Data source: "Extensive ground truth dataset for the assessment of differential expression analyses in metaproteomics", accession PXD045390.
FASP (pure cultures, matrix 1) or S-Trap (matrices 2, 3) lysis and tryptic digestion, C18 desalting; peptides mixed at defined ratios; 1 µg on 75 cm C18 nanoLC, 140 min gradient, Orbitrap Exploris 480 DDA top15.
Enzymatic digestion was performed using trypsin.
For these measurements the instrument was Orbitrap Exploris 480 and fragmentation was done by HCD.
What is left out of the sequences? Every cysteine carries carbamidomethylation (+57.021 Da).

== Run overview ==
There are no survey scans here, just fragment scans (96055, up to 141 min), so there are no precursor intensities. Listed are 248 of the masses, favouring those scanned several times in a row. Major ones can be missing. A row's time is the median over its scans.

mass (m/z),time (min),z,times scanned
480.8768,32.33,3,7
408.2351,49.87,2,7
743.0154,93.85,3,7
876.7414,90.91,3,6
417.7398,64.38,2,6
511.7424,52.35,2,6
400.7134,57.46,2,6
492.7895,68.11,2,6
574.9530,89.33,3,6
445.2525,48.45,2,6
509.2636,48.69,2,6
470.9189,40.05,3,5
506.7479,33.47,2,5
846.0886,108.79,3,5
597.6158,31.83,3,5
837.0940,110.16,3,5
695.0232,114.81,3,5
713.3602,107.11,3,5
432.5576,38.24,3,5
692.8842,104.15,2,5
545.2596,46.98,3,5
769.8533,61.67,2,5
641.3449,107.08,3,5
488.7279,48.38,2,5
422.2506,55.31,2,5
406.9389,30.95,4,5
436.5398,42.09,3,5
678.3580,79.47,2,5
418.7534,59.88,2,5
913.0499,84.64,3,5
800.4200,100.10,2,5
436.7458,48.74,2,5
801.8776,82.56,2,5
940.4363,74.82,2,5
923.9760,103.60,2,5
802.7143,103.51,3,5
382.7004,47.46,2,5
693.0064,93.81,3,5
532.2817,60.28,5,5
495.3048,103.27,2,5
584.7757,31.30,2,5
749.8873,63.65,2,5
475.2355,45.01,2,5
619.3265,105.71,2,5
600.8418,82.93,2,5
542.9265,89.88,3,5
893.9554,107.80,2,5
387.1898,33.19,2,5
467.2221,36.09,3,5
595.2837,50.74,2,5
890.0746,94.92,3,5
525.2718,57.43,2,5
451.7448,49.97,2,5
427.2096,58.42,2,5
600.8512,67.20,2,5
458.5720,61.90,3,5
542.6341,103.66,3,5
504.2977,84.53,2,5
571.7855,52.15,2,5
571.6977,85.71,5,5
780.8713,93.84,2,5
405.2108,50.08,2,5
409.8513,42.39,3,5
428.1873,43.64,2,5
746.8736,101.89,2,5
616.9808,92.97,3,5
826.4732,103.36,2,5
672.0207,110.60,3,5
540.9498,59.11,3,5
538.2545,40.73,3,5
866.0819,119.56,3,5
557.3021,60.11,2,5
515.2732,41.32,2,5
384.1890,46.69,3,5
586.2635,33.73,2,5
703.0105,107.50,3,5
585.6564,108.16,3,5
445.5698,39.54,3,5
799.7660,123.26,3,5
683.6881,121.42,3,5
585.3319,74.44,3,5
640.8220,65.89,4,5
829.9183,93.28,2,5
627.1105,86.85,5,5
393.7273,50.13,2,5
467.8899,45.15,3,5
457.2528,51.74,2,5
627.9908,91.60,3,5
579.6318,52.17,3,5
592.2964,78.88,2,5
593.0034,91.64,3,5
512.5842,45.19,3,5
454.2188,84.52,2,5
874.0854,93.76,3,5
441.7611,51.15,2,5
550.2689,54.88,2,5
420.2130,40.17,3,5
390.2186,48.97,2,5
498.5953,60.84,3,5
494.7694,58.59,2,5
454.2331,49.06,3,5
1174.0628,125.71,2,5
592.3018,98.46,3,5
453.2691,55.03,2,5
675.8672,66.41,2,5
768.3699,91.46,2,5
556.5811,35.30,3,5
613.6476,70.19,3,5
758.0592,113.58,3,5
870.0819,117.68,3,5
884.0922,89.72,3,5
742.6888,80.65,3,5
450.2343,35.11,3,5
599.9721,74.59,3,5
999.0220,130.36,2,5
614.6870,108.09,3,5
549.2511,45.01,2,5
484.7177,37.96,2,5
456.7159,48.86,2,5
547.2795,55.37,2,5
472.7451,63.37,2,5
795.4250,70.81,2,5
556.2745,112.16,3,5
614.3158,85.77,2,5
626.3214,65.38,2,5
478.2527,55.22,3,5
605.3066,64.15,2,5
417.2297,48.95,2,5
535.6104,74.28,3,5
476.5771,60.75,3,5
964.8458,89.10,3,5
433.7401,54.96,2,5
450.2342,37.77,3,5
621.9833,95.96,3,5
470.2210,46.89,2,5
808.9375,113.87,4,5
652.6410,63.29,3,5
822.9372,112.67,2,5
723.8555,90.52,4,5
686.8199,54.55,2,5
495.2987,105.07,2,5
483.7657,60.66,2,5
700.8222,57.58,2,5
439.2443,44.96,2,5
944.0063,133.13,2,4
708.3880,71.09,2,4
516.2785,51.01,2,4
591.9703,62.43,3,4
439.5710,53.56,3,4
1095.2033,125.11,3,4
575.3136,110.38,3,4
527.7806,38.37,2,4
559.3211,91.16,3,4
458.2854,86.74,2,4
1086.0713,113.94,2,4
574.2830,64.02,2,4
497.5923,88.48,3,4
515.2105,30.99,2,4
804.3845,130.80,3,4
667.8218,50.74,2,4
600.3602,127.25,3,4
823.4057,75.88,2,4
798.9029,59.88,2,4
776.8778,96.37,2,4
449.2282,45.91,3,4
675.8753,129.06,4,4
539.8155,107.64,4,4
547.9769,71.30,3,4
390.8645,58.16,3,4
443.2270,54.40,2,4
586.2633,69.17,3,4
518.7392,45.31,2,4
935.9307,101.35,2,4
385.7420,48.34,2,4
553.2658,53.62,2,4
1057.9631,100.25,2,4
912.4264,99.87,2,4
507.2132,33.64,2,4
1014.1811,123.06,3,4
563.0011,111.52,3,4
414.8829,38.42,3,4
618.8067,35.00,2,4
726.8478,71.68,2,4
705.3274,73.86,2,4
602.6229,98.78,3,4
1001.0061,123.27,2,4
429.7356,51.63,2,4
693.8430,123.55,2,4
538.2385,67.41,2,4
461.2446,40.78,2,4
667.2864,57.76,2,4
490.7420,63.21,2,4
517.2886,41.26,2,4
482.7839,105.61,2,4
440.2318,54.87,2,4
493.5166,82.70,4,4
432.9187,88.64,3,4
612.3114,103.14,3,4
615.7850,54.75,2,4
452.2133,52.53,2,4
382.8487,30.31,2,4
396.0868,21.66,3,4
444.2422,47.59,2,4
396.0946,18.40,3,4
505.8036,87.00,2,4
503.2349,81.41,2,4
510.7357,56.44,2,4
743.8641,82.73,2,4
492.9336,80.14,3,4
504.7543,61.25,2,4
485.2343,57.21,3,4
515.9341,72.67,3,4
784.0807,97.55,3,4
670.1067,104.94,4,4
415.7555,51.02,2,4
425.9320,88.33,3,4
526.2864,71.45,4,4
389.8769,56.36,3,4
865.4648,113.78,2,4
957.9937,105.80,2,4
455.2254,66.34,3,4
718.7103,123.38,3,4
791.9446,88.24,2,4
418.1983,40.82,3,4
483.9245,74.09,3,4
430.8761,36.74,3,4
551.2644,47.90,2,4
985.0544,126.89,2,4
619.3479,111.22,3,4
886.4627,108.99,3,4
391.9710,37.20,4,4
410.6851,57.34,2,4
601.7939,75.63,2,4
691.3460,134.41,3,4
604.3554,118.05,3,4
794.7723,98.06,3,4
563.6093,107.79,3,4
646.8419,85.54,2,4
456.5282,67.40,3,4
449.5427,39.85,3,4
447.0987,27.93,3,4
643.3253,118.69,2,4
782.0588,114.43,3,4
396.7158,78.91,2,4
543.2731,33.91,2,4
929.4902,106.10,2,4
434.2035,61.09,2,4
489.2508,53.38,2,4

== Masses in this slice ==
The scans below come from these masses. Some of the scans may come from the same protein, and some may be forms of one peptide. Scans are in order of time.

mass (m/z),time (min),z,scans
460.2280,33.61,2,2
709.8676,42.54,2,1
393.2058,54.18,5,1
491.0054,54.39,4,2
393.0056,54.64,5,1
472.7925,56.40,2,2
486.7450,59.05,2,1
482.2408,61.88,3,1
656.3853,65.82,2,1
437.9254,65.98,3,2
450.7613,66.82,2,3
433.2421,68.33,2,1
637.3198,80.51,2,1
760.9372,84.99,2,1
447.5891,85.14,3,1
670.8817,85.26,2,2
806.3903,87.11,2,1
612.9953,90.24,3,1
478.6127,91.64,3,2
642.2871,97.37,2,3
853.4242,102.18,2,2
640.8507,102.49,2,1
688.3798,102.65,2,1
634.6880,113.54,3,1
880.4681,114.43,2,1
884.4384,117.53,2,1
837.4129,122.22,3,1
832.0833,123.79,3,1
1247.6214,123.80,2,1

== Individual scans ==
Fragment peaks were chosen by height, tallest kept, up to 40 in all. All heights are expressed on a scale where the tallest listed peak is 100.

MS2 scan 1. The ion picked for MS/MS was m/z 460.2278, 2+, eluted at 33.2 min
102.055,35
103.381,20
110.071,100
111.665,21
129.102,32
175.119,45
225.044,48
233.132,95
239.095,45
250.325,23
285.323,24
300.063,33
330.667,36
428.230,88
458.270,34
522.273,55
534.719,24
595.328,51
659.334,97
Peptide matches: no peptide assigned

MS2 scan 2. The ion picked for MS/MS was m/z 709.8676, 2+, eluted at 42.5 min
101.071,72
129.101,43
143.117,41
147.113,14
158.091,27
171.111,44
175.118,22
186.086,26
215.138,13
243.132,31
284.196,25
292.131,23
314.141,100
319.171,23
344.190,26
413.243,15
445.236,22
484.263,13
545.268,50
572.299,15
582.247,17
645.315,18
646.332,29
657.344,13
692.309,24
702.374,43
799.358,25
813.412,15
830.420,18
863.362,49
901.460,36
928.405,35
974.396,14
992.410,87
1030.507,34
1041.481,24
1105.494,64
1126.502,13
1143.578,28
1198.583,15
Peptide matches: no reliable match
Part of the spectrum fits: NAQIEGNM[Oxidation]PEGSR, charge 2, m/z 709.82; its peaks: y(1)+ at 175.12; b(2)+ at 186.09; y(3)+ at 319.17; y(5)+ at 545.27; y(8)+ at 863.36; y(9)+ at 992.41; y(10)+ at 1105.49

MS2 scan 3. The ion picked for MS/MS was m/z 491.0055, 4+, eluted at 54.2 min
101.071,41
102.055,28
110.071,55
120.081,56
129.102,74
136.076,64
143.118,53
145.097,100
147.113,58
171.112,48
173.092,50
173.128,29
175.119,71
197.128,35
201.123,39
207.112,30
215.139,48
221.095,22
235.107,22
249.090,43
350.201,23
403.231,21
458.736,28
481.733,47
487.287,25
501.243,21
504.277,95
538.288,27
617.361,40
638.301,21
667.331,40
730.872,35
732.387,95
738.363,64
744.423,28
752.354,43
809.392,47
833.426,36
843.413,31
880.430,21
Peptide matches:
- TAQSLGIEHIHSFGQHAK	60%
Explained peaks: y(1)+ at 147.11; y(13)++ at 730.87; b(2)+ at 173.09; y(1)-H2O+ at 129.10; y(2)-NH3+ at 201.12; a(2)+ at 145.10; imm. Q at 101.07; imm. E at 102.06; imm. H at 110.07; imm. F at 120.08

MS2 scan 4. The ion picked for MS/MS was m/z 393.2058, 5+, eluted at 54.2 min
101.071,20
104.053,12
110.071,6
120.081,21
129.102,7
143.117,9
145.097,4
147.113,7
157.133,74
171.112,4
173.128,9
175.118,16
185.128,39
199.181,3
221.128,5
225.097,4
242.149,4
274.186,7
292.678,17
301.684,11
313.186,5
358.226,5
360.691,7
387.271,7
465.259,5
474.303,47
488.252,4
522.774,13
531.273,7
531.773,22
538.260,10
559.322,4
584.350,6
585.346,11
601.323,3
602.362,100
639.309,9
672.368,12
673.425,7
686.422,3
Peptide matches:
- AMKSGVSRSPSEWGDLVR	30%
- TAQSLGIEHIHSFGQHAK picked at isotope +1	15%
The fragments do not clearly separate these candidates.
Explained peaks, taking the likeliest candidate: y(1)+ at 175.12; y(2)+ at 274.19; y(3)+ at 387.27; y(5)+ at 559.32; imm. M at 104.05

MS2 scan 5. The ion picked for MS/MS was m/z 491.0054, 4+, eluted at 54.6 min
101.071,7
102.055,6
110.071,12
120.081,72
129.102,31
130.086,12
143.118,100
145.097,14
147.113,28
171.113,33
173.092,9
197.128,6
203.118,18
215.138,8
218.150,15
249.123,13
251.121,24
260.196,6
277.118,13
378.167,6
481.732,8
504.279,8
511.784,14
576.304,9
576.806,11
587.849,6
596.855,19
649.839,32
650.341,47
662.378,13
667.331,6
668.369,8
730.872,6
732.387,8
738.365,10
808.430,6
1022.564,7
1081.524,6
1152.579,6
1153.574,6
Peptide matches:
- TAQSLGIEHIHSFGQHAK	60%
Explained peaks: y(1)+ at 147.11; y(2)+ at 218.15; y(13)++ at 730.87; b(2)+ at 173.09; y(1)-H2O+ at 129.10; y(1)-NH3+ at 130.09; a(2)+ at 145.10; imm. Q at 101.07; imm. E at 102.06; imm. H at 110.07; imm. F at 120.08

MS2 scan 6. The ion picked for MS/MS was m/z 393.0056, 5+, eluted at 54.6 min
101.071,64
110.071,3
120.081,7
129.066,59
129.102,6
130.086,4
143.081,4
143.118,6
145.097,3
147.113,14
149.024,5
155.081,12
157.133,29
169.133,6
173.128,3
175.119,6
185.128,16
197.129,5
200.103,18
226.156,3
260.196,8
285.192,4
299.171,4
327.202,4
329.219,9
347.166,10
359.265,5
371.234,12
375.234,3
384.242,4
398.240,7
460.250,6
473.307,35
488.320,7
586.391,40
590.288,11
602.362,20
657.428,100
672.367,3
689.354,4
Peptide matches:
- TAQSLGIEHIHSFGQHAK	60%
Explained peaks: y(1)+ at 147.11; y(1)-H2O+ at 129.10; y(1)-NH3+ at 130.09; b(2)-H2O+ at 155.08; a(2)+ at 145.10; imm. Q at 101.07; imm. H at 110.07; imm. F at 120.08

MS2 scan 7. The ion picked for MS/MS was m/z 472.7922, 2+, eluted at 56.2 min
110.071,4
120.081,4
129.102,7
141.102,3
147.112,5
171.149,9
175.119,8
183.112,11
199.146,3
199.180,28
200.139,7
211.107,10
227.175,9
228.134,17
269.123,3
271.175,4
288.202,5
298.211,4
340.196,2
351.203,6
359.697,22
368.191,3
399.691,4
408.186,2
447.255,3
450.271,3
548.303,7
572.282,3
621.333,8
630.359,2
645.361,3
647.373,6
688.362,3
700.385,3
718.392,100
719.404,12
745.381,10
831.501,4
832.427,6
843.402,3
Peptide matches:
- IIAVTGSVGK	99%
Explained peaks: y(1)+ at 147.11; y(5)+ at 447.26; y(6)+ at 548.30; y(7)+ at 647.37; b(2)+ at 227.18; b(3)+ at 298.21; y(1)-H2O+ at 129.10; a(2)+ at 199.18

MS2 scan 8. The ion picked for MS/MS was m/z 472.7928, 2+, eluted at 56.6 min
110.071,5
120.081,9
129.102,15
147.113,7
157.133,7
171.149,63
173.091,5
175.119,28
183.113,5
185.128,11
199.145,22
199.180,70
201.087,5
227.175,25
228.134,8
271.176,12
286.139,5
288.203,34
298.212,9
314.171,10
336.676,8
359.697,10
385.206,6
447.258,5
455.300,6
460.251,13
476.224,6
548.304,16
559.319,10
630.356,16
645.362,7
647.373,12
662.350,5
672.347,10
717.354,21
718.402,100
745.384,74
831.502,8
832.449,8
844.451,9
Same precursor as scan 7 and at about the same time. Shared peaks include that scan's b(2)+, b(3)+, y(1)+, y(5)+, y(6)+ and y(7)+.
Peptide matches:
- IIAVTGSVGK	99%
Explained peaks: y(1)+ at 147.11; y(5)+ at 447.26; y(6)+ at 548.30; y(7)+ at 647.37; y(8)+ at 718.40; b(2)+ at 227.18; b(3)+ at 298.21; y(1)-H2O+ at 129.10; a(2)+ at 199.18
Likely co-fragmented peptide: VVDAVGDIR, charge 2, m/z 472.26; its peaks: y(1)+ at 175.12; b(2)+ at 199.15; y(2)+ at 288.20; b(3)+ at 314.17; b(4)+ at 385.21; y(4)+ at 460.25; y(5)+ at 559.32; y(6)+ at 630.36; y(7)+ at 745.38; y(8)+ at 844.45

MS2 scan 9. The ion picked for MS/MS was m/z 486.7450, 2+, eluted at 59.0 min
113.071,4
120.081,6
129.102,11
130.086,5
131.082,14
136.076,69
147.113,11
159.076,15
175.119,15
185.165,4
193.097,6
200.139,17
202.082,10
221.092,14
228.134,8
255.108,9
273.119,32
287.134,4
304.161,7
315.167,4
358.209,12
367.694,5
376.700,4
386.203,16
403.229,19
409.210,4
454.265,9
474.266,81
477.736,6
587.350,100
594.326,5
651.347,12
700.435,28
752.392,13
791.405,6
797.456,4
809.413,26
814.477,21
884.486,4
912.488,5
Peptide matches:
- YGTKNFDK	70%
Explained peaks: y(1)+ at 147.11; y(3)+ at 409.21; y(5)+ at 651.35; y(6)+ at 752.39; y(6)++ at 376.70; y(7)+ at 809.41; b(2)+ at 221.09; y(1)-H2O+ at 129.10; y(1)-NH3+ at 130.09; y(6)-H2O++ at 367.69; y(7)-H2O+ at 791.41; a(2)+ at 193.10; prec-H2O++ at 477.74; imm. F at 120.08; imm. Y at 136.08

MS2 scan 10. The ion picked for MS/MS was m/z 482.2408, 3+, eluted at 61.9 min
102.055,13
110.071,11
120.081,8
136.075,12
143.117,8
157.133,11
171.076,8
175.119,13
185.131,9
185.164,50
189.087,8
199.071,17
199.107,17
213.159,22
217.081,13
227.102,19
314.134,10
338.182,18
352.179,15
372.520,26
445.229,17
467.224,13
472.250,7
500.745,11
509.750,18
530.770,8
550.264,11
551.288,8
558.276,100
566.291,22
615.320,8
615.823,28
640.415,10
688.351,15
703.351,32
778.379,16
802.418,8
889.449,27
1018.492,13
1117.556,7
Peptide matches:
- ESLPESVHVEYR	99%
Explained peaks: y(1)+ at 175.12; y(2)+ at 338.18; y(3)+ at 467.22; y(4)+ at 566.29; y(5)+ at 703.35; y(5)++ at 352.18; y(6)+ at 802.42; y(7)+ at 889.45; y(7)++ at 445.23; y(8)+ at 1018.49; y(8)++ at 509.75; y(9)++ at 558.28; y(9)+++ at 372.52; b(2)+ at 217.08; y(8)-H2O++ at 500.75; b(2)-H2O+ at 199.07; a(1)+ at 102.06; a(2)+ at 189.09; internal-PE-CO at 199.11; internal-PE at 227.10; internal-PES at 314.13; internal-PESVH at 550.26; imm. H at 110.07; imm. Y at 136.08

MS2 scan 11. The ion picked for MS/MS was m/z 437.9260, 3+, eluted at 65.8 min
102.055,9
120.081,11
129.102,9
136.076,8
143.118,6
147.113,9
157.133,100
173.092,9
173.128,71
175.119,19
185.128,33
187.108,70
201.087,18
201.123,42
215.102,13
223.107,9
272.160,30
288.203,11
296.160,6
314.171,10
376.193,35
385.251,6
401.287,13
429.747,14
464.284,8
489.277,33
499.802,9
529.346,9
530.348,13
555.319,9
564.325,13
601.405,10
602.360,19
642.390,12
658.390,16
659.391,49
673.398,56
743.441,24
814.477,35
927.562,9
Peptide matches:
- AIEALATLRPEK	99%
Explained peaks: y(1)+ at 147.11; y(3)++ at 187.11; y(5)+ at 642.39; y(6)+ at 743.44; y(7)+ at 814.48; y(8)+ at 927.56; y(8)++ at 464.28; y(9)++ at 499.80; y(10)++ at 564.33; b(2)+ at 185.13; b(3)+ at 314.17; y(1)-H2O+ at 129.10; y(10)-H2O++ at 555.32; b(3)-H2O+ at 296.16; a(2)+ at 157.13; imm. E at 102.06
Likely co-fragmented peptide: SIALLGSGR, charge 2, m/z 437.26; its peaks: y(1)+ at 175.12; b(2)+ at 201.12; b(3)+ at 272.16; y(4)+ at 376.19; y(5)+ at 489.28; y(6)+ at 602.36; y(7)+ at 673.40

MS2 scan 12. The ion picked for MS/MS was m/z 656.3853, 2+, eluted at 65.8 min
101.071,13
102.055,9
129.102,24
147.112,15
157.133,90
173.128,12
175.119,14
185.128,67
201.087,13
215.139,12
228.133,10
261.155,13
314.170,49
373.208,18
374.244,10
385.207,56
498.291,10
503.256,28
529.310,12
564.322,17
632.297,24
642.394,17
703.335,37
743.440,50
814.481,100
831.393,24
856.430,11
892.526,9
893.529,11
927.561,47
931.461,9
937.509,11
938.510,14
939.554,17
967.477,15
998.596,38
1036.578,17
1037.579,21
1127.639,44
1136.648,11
The same neutral mass as scan 11, at another charge and at about the same time. The peaks in common include that scan's b(2)+, b(3)+, y(1)+, y(5)+, y(6)+, y(7)+, y(8)+ and y(10)++.
Peptide matches:
- AIEALATLRPEK	99%
Explained peaks: y(1)+ at 147.11; y(3)+ at 373.21; y(4)+ at 529.31; y(5)+ at 642.39; y(6)+ at 743.44; y(7)+ at 814.48; y(8)+ at 927.56; y(9)+ at 998.60; y(10)+ at 1127.64; y(10)++ at 564.32; b(2)+ at 185.13; b(3)+ at 314.17; b(4)+ at 385.21; b(5)+ at 498.29; b(9)+ at 939.55; y(1)-H2O+ at 129.10; a(2)+ at 157.13; internal-EA at 201.09; internal-TL at 215.14; imm. E at 102.06
Likely co-fragmented peptide: GSPESRPLLVVQAEGSPSR, charge 3, m/z 656.02; its peaks: y(1)+ at 175.12; y(5)+ at 503.26; y(6)+ at 632.30; y(7)+ at 703.34; y(8)+ at 831.39; b(9)+ at 937.51; b(10)+ at 1036.58

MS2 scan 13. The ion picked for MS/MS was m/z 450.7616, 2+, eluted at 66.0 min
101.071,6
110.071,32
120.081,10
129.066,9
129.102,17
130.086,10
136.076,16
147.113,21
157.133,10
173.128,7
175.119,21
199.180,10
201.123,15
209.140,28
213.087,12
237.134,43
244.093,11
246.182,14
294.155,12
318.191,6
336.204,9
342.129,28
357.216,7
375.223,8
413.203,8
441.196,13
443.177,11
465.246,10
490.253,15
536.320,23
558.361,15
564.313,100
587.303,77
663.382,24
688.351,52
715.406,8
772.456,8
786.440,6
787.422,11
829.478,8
Peptide matches:
- AGDVANLLK	90%
Explained peaks: y(1)+ at 147.11; y(5)+ at 558.36; y(7)+ at 772.46; y(8)+ at 829.48; b(2)+ at 129.07; b(3)+ at 244.09; y(1)-H2O+ at 129.10; y(1)-NH3+ at 130.09; a(2)+ at 101.07
Likely co-fragmented peptide: HVVDIVTPDEVK, charge 3, m/z 450.91; its peaks: b(2)+ at 237.13; y(2)+ at 246.18; b(3)+ at 336.20; y(3)+ at 375.22; y(4)+ at 490.25; b(5)+ at 564.31; y(5)+ at 587.30; b(6)+ at 663.38; y(6)+ at 688.35; y(7)+ at 787.42

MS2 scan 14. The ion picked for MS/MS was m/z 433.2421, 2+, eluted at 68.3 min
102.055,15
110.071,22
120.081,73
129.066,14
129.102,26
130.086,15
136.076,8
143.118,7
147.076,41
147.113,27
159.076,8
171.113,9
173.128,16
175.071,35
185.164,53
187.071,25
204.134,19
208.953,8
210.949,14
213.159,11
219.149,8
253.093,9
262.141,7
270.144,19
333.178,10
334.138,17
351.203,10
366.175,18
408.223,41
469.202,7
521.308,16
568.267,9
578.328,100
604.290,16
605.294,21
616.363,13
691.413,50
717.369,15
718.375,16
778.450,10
Peptide matches:
- SSLGIGFGK	99%
Explained peaks: y(1)+ at 147.11; y(2)+ at 204.13; y(3)+ at 351.20; y(4)+ at 408.22; y(5)+ at 521.31; y(6)+ at 578.33; y(7)+ at 691.41; y(8)+ at 778.45; b(2)+ at 175.07; y(1)-H2O+ at 129.10; y(1)-NH3+ at 130.09; b(3)-H2O+ at 270.14; a(2)+ at 147.08; internal-LG-CO at 143.12; internal-LG at 171.11; imm. F at 120.08

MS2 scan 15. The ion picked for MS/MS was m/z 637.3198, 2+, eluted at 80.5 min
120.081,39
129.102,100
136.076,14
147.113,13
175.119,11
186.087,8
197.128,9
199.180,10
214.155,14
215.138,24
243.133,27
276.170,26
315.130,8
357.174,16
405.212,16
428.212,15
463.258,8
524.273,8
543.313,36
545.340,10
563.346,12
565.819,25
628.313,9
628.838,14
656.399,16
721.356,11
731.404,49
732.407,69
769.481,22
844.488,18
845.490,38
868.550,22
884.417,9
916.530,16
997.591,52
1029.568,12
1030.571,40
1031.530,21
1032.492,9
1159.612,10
Peptide matches:
- QIFYCLTEAK picked at isotope +1	60%
Explained peaks: y(1)+ at 147.11; y(6)+ at 721.36; y(7)+ at 884.42; y(1)-H2O+ at 129.10; y(5)-H2O+ at 543.31; a(2)+ at 214.16; prec-NH3++ at 628.31; imm. F at 120.08; imm. Y at 136.08

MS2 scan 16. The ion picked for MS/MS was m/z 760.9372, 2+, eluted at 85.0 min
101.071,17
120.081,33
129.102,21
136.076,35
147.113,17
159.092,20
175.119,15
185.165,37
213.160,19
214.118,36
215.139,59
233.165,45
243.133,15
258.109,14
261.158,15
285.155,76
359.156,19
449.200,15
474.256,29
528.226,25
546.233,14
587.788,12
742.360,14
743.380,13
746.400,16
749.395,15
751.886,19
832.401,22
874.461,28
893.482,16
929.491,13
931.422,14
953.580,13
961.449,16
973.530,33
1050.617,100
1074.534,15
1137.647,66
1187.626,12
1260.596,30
Peptide matches:
- VNAVSPGPVETPILK	90%
Explained peaks: y(1)+ at 147.11; y(10)+ at 1050.62; y(11)+ at 1137.65; b(2)+ at 214.12; b(3)+ at 285.16; y(1)-H2O+ at 129.10

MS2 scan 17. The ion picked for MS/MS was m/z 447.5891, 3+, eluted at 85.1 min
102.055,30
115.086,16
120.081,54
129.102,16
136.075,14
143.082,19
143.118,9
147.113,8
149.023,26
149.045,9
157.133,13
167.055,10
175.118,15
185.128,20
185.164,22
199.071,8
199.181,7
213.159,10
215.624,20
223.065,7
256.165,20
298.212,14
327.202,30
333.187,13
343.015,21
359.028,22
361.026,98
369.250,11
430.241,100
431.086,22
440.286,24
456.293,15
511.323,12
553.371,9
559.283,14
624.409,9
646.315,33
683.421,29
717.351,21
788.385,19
Peptide matches:
- AAIALLAASEPTGR	99%
Explained peaks: y(1)+ at 175.12; y(3)+ at 333.19; y(4)+ at 430.24; y(4)++ at 215.62; y(5)+ at 559.28; y(6)+ at 646.32; y(7)+ at 717.35; y(8)+ at 788.39; b(2)+ at 143.08; b(3)+ at 256.17; b(4)+ at 327.20; b(5)+ at 440.29; b(6)+ at 553.37; b(7)+ at 624.41; a(2)+ at 115.09; internal-AI-CO at 157.13; internal-AI at 185.13; internal-IAL at 298.21; internal-AIAL at 369.25; imm. E at 102.06

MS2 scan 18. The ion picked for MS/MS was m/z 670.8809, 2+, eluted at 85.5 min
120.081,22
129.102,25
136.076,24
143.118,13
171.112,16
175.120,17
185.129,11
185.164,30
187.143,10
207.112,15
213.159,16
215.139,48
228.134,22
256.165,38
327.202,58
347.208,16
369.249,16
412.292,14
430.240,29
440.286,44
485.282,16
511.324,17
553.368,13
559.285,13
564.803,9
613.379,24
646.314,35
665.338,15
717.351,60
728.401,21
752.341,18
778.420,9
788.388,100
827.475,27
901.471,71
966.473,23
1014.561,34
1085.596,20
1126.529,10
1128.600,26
The same neutral mass as scan 17, at another charge and at about the same time. Recurring here: that scan's b(5)+, b(6)+, y(1)+, y(4)+, y(5)+, y(6)+, y(7)+ and y(8)+.
Peptide matches:
- AAIALLAASEPTGR	99%
Explained peaks: y(1)+ at 175.12; y(4)+ at 430.24; y(5)+ at 559.29; y(6)+ at 646.31; y(7)+ at 717.35; y(8)+ at 788.39; y(9)+ at 901.47; y(10)+ at 1014.56; y(11)+ at 1085.60; b(3)+ at 256.17; b(4)+ at 327.20; b(5)+ at 440.29; b(6)+ at 553.37; a(5)+ at 412.29; internal-AI at 185.13; internal-AIAL at 369.25

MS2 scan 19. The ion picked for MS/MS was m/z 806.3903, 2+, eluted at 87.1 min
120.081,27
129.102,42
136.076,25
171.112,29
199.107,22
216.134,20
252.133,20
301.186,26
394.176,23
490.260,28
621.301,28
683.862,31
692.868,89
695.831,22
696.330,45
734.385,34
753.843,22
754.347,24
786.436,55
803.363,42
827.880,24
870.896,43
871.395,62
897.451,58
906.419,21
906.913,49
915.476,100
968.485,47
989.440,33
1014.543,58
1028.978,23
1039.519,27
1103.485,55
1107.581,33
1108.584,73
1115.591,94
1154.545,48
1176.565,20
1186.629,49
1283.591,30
Peptide matches:
- LGSAEDAAYLMANASK	99%
Explained peaks: y(5)+ at 490.26; y(6)+ at 621.30; y(7)+ at 734.39; y(8)+ at 897.45; y(9)+ at 968.49; y(10)+ at 1039.52; y(11)+ at 1154.55; y(12)+ at 1283.59; b(2)+ at 171.11; y(1)-H2O+ at 129.10; y(2)-H2O+ at 216.13; imm. Y at 136.08
Likely co-fragmented peptide: IDPTATVEGTDVIGPK, charge 2, m/z 806.93; its peaks: y(3)+ at 301.19; y(8)+ at 786.44; y(9)+ at 915.48; y(10)+ at 1014.54; y(11)+ at 1115.59; y(12)+ at 1186.63

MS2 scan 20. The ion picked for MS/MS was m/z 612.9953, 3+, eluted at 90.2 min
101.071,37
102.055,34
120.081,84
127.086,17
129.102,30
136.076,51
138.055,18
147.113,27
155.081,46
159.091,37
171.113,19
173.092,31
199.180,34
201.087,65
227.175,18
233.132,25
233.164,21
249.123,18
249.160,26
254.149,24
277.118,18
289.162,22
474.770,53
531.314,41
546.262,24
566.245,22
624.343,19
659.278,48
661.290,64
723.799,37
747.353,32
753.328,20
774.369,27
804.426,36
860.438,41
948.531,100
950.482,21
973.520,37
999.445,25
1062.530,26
Peptide matches:
- AEIFEGLEPGGHVVLNR	90%
Explained peaks: y(2)+ at 289.16; y(9)+ at 948.53; y(9)++ at 474.77; y(12)++ at 624.34; b(2)+ at 201.09; a(2)+ at 173.09; imm. E at 102.06; imm. F at 120.08
Likely co-fragmented peptide: GPVLLDLDGAEK, charge 2, m/z 613.83; its peaks: y(1)+ at 147.11; b(2)+ at 155.08; b(3)+ at 254.15; y(7)+ at 747.35; y(8)+ at 860.44; y(9)+ at 973.52

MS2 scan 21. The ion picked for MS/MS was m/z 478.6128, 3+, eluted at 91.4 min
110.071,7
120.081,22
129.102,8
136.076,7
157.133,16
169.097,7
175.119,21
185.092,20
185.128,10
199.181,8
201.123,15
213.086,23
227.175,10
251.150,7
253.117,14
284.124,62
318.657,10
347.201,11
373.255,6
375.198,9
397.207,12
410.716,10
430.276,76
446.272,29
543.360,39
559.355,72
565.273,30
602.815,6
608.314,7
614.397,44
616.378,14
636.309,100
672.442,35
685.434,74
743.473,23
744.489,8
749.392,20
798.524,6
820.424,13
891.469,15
Peptide matches:
- HIAENALAALGVVR	99%
Explained peaks: y(1)+ at 175.12; y(3)+ at 373.26; y(4)+ at 430.28; y(5)+ at 543.36; y(6)+ at 614.40; y(7)+ at 685.43; y(8)+ at 798.52; b(2)+ at 251.15; b(5)+ at 565.27; b(6)+ at 636.31; b(6)++ at 318.66; b(7)+ at 749.39; b(7)++ at 375.20; b(8)+ at 820.42; b(8)++ at 410.72; b(9)+ at 891.47; a(6)+ at 608.31; internal-IA-CO at 157.13; internal-IA at 185.13; imm. H at 110.07

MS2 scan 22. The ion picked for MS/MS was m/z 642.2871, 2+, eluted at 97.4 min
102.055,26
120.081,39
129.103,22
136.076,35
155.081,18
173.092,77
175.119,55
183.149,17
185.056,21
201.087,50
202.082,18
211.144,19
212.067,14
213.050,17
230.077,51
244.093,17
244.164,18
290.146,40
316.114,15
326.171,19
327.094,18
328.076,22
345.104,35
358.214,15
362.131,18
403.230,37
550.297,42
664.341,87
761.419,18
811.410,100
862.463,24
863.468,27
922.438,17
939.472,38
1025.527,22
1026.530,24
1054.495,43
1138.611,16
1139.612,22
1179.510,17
Peptide matches:
- DNDQFNFLDR	99%
Explained peaks: y(1)+ at 175.12; y(2)+ at 290.15; y(3)+ at 403.23; y(4)+ at 550.30; y(5)+ at 664.34; y(6)+ at 811.41; y(7)+ at 939.47; y(8)+ at 1054.50; b(2)+ at 230.08; b(3)+ at 345.10; y(7)-NH3+ at 922.44; b(2)-H2O+ at 212.07; b(2)-NH3+ at 213.05; b(3)-H2O+ at 327.09; b(3)-NH3+ at 328.08; a(2)+ at 202.08; internal-DQ at 244.09; imm. F at 120.08
Likely co-fragmented peptide: AEDPLFILYTSGSTGKPK, charge 3, m/z 642.01; its peaks: b(2)+ at 201.09; y(2)+ at 244.16; b(3)+ at 316.11; y(8)+ at 761.42; y(9)+ at 862.46; y(10)+ at 1025.53; y(11)+ at 1138.61

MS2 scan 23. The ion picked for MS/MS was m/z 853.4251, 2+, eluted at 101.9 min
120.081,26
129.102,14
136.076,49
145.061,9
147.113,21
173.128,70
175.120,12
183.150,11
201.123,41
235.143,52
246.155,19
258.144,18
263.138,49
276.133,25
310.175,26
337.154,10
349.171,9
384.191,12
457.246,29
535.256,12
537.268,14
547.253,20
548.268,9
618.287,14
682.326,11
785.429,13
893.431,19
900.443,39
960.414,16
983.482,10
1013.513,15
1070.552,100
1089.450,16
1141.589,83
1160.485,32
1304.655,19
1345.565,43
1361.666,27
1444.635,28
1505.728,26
Peptide matches:
- SLGSGYAGIDNTLFYK	99%
Explained peaks: y(1)+ at 147.11; y(2)+ at 310.18; y(3)+ at 457.25; y(6)+ at 785.43; y(7)+ at 900.44; y(9)+ at 1070.55; y(10)+ at 1141.59; y(11)+ at 1304.66; y(12)+ at 1361.67; y(14)+ at 1505.73; b(2)+ at 201.12; b(3)+ at 258.14; y(1)-H2O+ at 129.10; b(5)-H2O+ at 384.19; b(6)-H2O+ at 547.25; b(7)-H2O+ at 618.29; a(2)+ at 173.13; internal-GS at 145.06; imm. F at 120.08; imm. Y at 136.08
Likely co-fragmented peptide: YVVGQAEYDFWSDK, charge 2, m/z 853.89; its peaks: b(2)+ at 263.14; y(3)+ at 349.17; y(7)+ at 960.41; y(8)+ at 1089.45; y(9)+ at 1160.49; y(11)+ at 1345.57; y(12)+ at 1444.64

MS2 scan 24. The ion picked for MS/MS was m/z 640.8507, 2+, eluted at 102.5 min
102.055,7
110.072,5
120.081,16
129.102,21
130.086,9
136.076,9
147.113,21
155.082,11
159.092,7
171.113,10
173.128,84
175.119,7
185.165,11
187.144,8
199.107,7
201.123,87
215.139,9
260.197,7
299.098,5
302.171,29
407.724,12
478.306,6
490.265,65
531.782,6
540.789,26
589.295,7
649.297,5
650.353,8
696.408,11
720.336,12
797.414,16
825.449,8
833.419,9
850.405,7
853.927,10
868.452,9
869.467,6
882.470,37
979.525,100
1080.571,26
Peptide matches:
- SITPGEAFFAIK	99%
Explained peaks: y(1)+ at 147.11; y(2)+ at 260.20; y(4)+ at 478.31; y(6)+ at 696.41; y(7)+ at 825.45; y(8)+ at 882.47; y(9)+ at 979.53; y(9)++ at 490.27; y(10)+ at 1080.57; y(10)++ at 540.79; b(2)+ at 201.12; b(3)+ at 302.17; y(1)-H2O+ at 129.10; y(1)-NH3+ at 130.09; y(10)-H2O++ at 531.78; a(2)+ at 173.13; internal-PG at 155.08; internal-TP-CO at 171.11; internal-IT-CO at 187.14; internal-TP at 199.11; internal-IT at 215.14; internal-PGEAFF at 649.30; imm. E at 102.06; imm. F at 120.08

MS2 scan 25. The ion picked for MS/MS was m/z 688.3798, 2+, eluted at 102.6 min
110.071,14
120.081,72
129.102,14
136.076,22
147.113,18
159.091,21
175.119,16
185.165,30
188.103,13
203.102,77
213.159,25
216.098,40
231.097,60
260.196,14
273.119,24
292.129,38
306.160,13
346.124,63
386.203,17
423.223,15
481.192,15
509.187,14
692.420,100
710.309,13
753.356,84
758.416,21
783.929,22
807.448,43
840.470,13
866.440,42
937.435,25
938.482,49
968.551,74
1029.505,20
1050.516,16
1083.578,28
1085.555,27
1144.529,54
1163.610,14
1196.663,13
Peptide matches:
- LVLLNIEDYQR	45%
- LVILNIEDYQR	45%
The sequence fits with Ile and with Leu.
Explained peaks, taking the likeliest candidate: y(1)+ at 175.12; y(5)+ at 710.31; y(7)+ at 937.44; y(8)+ at 1050.52; y(9)+ at 1163.61; b(2)+ at 213.16; a(2)+ at 185.17; imm. Y at 136.08
Likely co-fragmented peptide: TEDYIGSWFEK, charge 2, m/z 687.81; its peaks: y(1)+ at 147.11; b(2)+ at 231.10; b(3)+ at 346.12; y(3)+ at 423.22; b(4)+ at 509.19; y(6)+ at 753.36; y(7)+ at 866.44; y(8)+ at 1029.51; y(9)+ at 1144.53

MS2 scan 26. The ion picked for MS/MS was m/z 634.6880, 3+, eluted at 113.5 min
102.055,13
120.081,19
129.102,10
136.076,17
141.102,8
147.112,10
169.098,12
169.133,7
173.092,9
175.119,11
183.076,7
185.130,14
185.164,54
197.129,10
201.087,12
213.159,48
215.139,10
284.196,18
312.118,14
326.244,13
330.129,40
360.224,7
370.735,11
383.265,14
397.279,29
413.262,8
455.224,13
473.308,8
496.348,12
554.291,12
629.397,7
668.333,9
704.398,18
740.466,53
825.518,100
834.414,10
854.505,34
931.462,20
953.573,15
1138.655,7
Peptide matches:
- IVAALLDKFPPFADTQR	90%
Explained peaks: y(1)+ at 175.12; y(7)+ at 834.41; y(8)+ at 931.46; b(2)+ at 213.16; b(3)+ at 284.20; b(9)-H2O+ at 953.57; a(2)+ at 185.16; imm. F at 120.08
Likely co-fragmented peptide: IVIAVPATGGAVNPAVLAAAK, charge 3, m/z 635.05; its peaks: y(1)+ at 147.11; b(3)+ at 326.24; y(4)+ at 360.22; b(4)+ at 397.28; y(5)+ at 473.31; b(5)+ at 496.35; y(8)+ at 740.47; y(9)+ at 854.51; y(13)+ at 1138.66

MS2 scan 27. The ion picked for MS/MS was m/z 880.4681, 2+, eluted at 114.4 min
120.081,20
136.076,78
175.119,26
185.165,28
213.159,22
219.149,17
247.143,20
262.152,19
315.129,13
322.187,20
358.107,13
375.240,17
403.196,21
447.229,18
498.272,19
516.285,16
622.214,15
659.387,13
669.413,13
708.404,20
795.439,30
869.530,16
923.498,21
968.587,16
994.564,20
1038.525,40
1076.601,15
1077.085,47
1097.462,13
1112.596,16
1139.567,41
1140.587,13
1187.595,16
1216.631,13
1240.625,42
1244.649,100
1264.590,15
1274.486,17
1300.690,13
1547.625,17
Peptide matches:
- PFGTLPEGITGISIDSR	70%
Explained peaks: y(1)+ at 175.12; y(2)+ at 262.15; y(12)+ at 1244.65; b(4)+ at 403.20; b(5)+ at 516.29; b(5)-H2O+ at 498.27; imm. F at 120.08

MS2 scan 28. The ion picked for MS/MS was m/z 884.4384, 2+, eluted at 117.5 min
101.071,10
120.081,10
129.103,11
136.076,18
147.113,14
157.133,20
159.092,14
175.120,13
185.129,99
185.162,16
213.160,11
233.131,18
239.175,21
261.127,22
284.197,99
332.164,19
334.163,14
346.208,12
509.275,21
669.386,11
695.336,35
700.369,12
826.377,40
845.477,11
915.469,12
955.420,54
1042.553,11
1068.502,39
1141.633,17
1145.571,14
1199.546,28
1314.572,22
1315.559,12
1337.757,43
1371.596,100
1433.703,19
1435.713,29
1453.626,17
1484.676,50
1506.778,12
Peptide matches:
- IAVLGDMLEMGEYAQK	99%
Explained peaks: y(1)+ at 147.11; y(3)+ at 346.21; y(4)+ at 509.28; y(6)+ at 695.34; y(7)+ at 826.38; y(8)+ at 955.42; y(9)+ at 1068.50; y(10)+ at 1199.55; y(11)+ at 1314.57; y(12)+ at 1371.60; y(13)+ at 1484.68; b(2)+ at 185.13; b(3)+ at 284.20; b(7)+ at 700.37; y(1)-H2O+ at 129.10; a(2)+ at 157.13; internal-VL at 213.16; imm. Q at 101.07; imm. Y at 136.08

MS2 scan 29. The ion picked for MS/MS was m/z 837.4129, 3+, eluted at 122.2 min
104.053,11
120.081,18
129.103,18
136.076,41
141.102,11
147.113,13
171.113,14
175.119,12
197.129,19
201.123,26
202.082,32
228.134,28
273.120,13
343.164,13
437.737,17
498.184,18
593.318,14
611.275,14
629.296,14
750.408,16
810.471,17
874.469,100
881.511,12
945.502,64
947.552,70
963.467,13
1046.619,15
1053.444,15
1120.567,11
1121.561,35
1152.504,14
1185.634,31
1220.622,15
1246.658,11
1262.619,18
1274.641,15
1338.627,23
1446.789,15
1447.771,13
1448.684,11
Peptide matches:
- ENTSELTDYVLNSVAPGDVLM[Oxidation]VK	60%
Explained peaks: y(1)+ at 147.11; y(8)+ at 874.47; y(8)++ at 437.74; y(9)+ at 945.50; b(9)+ at 1053.44; b(10)+ at 1152.50; y(1)-H2O+ at 129.10; y(8)-CH4SO+ at 810.47; y(9)-CH4SO+ at 881.51; internal-PGDVLM[Oxidation] at 629.30; imm. M at 104.05; imm. Y at 136.08

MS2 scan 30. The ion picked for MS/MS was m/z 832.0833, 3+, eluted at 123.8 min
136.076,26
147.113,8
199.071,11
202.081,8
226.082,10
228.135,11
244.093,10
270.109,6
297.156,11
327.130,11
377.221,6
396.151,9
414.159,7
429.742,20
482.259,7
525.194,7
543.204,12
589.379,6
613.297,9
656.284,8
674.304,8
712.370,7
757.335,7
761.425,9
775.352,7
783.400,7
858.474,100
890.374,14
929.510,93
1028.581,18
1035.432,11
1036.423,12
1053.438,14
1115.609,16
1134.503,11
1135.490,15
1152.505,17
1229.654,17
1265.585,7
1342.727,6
Peptide matches:
- ENTSELTDYVLNSVAPGDVLMVK	99%
Explained peaks: y(1)+ at 147.11; y(3)+ at 377.22; y(5)+ at 589.38; y(7)+ at 761.43; y(8)+ at 858.47; y(8)++ at 429.74; y(9)+ at 929.51; y(10)+ at 1028.58; y(11)+ at 1115.61; y(12)+ at 1229.65; y(13)+ at 1342.73; b(2)+ at 244.09; b(6)+ at 674.30; b(7)+ at 775.35; b(8)+ at 890.37; b(9)+ at 1053.44; b(10)+ at 1152.51; b(11)+ at 1265.59; b(2)-H2O+ at 226.08; b(3)-H2O+ at 327.13; b(4)-H2O+ at 414.16; b(5)-H2O+ at 543.20; b(6)-H2O+ at 656.28; b(7)-H2O+ at 757.34; b(9)-H2O+ at 1035.43; b(9)-NH3+ at 1036.42; b(10)-H2O+ at 1134.50; b(10)-NH3+ at 1135.49; internal-NS at 202.08; internal-LN at 228.14; internal-PGD at 270.11; internal-PGDVL at 482.26; internal-PGDVLM at 613.30; imm. Y at 136.08

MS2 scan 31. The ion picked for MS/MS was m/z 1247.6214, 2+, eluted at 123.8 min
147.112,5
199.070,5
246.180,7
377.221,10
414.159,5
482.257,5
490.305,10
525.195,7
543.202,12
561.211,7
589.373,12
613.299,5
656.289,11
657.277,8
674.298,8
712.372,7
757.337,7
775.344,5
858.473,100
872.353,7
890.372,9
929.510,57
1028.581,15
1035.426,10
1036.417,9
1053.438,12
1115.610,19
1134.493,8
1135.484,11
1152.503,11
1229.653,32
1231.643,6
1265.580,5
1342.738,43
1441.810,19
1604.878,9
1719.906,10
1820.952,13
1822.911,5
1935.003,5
The same neutral mass as scan 30, in a different charge state and at about the same time. Recurring here: that scan's y(3)+, y(5)+, y(8)+, y(9)+, y(10)+, y(11)+, y(12)+ and y(13)+.
Peptide matches:
- ENTSELTDYVLNSVAPGDVLMVK	99%
Explained peaks: y(1)+ at 147.11; y(2)+ at 246.18; y(3)+ at 377.22; y(4)+ at 490.31; y(5)+ at 589.37; y(8)+ at 858.47; y(9)+ at 929.51; y(10)+ at 1028.58; y(11)+ at 1115.61; y(12)+ at 1229.65; y(13)+ at 1342.74; y(14)+ at 1441.81; y(15)+ at 1604.88; y(16)+ at 1719.91; y(17)+ at 1820.95; b(5)+ at 561.21; b(6)+ at 674.30; b(7)+ at 775.34; b(8)+ at 890.37; b(9)+ at 1053.44; b(10)+ at 1152.50; b(11)+ at 1265.58; b(4)-H2O+ at 414.16; b(5)-H2O+ at 543.20; b(6)-H2O+ at 656.29; b(6)-NH3+ at 657.28; b(7)-H2O+ at 757.34; b(8)-H2O+ at 872.35; b(9)-H2O+ at 1035.43; b(9)-NH3+ at 1036.42; b(10)-H2O+ at 1134.49; b(10)-NH3+ at 1135.48; internal-PGDVL at 482.26; internal-PGDVLM at 613.30

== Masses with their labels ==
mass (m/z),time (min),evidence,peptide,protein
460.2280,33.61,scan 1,unlabelled,-
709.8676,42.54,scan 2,unlabelled,-
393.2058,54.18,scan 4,AMKSGVSRSPSEWGDLVR (only a guess),-
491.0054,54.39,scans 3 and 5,TAQSLGIEHIHSFGQHAK (uncertain),"murF, if the peptide is right"
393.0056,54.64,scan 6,TAQSLGIEHIHSFGQHAK (uncertain),"murF, if the peptide is right"
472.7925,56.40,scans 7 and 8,IIAVTGSVGK,murF
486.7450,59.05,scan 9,YGTKNFDK (uncertain),-
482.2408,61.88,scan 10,ESLPESVHVEYR,murF
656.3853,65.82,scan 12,AIEALATLRPEK,murF
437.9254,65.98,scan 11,AIEALATLRPEK,murF
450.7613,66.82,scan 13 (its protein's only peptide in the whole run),AGDVANLLK,HTH family transcriptional regulator (Q1MK76) (rests on one peptide)
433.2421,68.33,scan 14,SSLGIGFGK,murF
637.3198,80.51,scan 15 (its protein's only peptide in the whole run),QIFYCLTEAK picked at isotope +1 (uncertain),"HTH family transcriptional regulator (Q1MK76), if the peptide is right (rests on one peptide)"
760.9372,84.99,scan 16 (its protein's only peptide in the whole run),VNAVSPGPVETPILK,3-alpha-hydroxysteroid dehydrogenase (Q1M3X7) (rests on one peptide)
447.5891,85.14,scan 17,AAIALLAASEPTGR,murF
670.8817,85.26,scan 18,AAIALLAASEPTGR,murF
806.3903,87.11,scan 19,LGSAEDAAYLMANASK,pntB1
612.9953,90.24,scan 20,AEIFEGLEPGGHVVLNR,murF
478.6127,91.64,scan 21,HIAENALAALGVVR,murF
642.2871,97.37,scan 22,DNDQFNFLDR,murF
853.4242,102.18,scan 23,SLGSGYAGIDNTLFYK,pntB1
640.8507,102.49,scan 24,SITPGEAFFAIK,murF
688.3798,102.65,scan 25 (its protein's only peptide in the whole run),LVLLNIEDYQR (I or L uncertain),Antitoxin (Q1M7I8) (rests on one peptide)
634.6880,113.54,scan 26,IVAALLDKFPPFADTQR,murF
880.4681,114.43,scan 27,PFGTLPEGITGISIDSR (uncertain),"murF, if the peptide is right"
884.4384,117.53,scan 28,IAVLGDMLEMGEYAQK,murF
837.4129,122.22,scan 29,ENTSELTDYVLNSVAPGDVLM[Oxidation]VK (uncertain),"murF, if the peptide is right"
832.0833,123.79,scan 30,ENTSELTDYVLNSVAPGDVLMVK,murF
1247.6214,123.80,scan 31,ENTSELTDYVLNSVAPGDVLMVK,murF

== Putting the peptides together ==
- Scans 7, 8, 10, 11, 12, 14, 17, 18, 20, 21, 22, 24, 26, 28, 30 and 31: 12 peptides of UDP-N-acetylmuramoyl-tripeptide--D-alanyl-D-alanine ligase (murF, Q1ME29, Rhizobium johnstonii). These scans cover residues 35-46, 109-118, 210-236, 290-303, 312-323, 354-367, 371-386 and 415-475 of its 477 residues. Scans 3, 5, 6, 27 and 29 may belong here too.
- Scans 19 and 23: 2 peptides of NAD(P) transhydrogenase subunit beta (pntB1, Q1MBR0, Rhizobium johnstonii). These scans cover residues 293-308 and 426-441 of its 464 residues.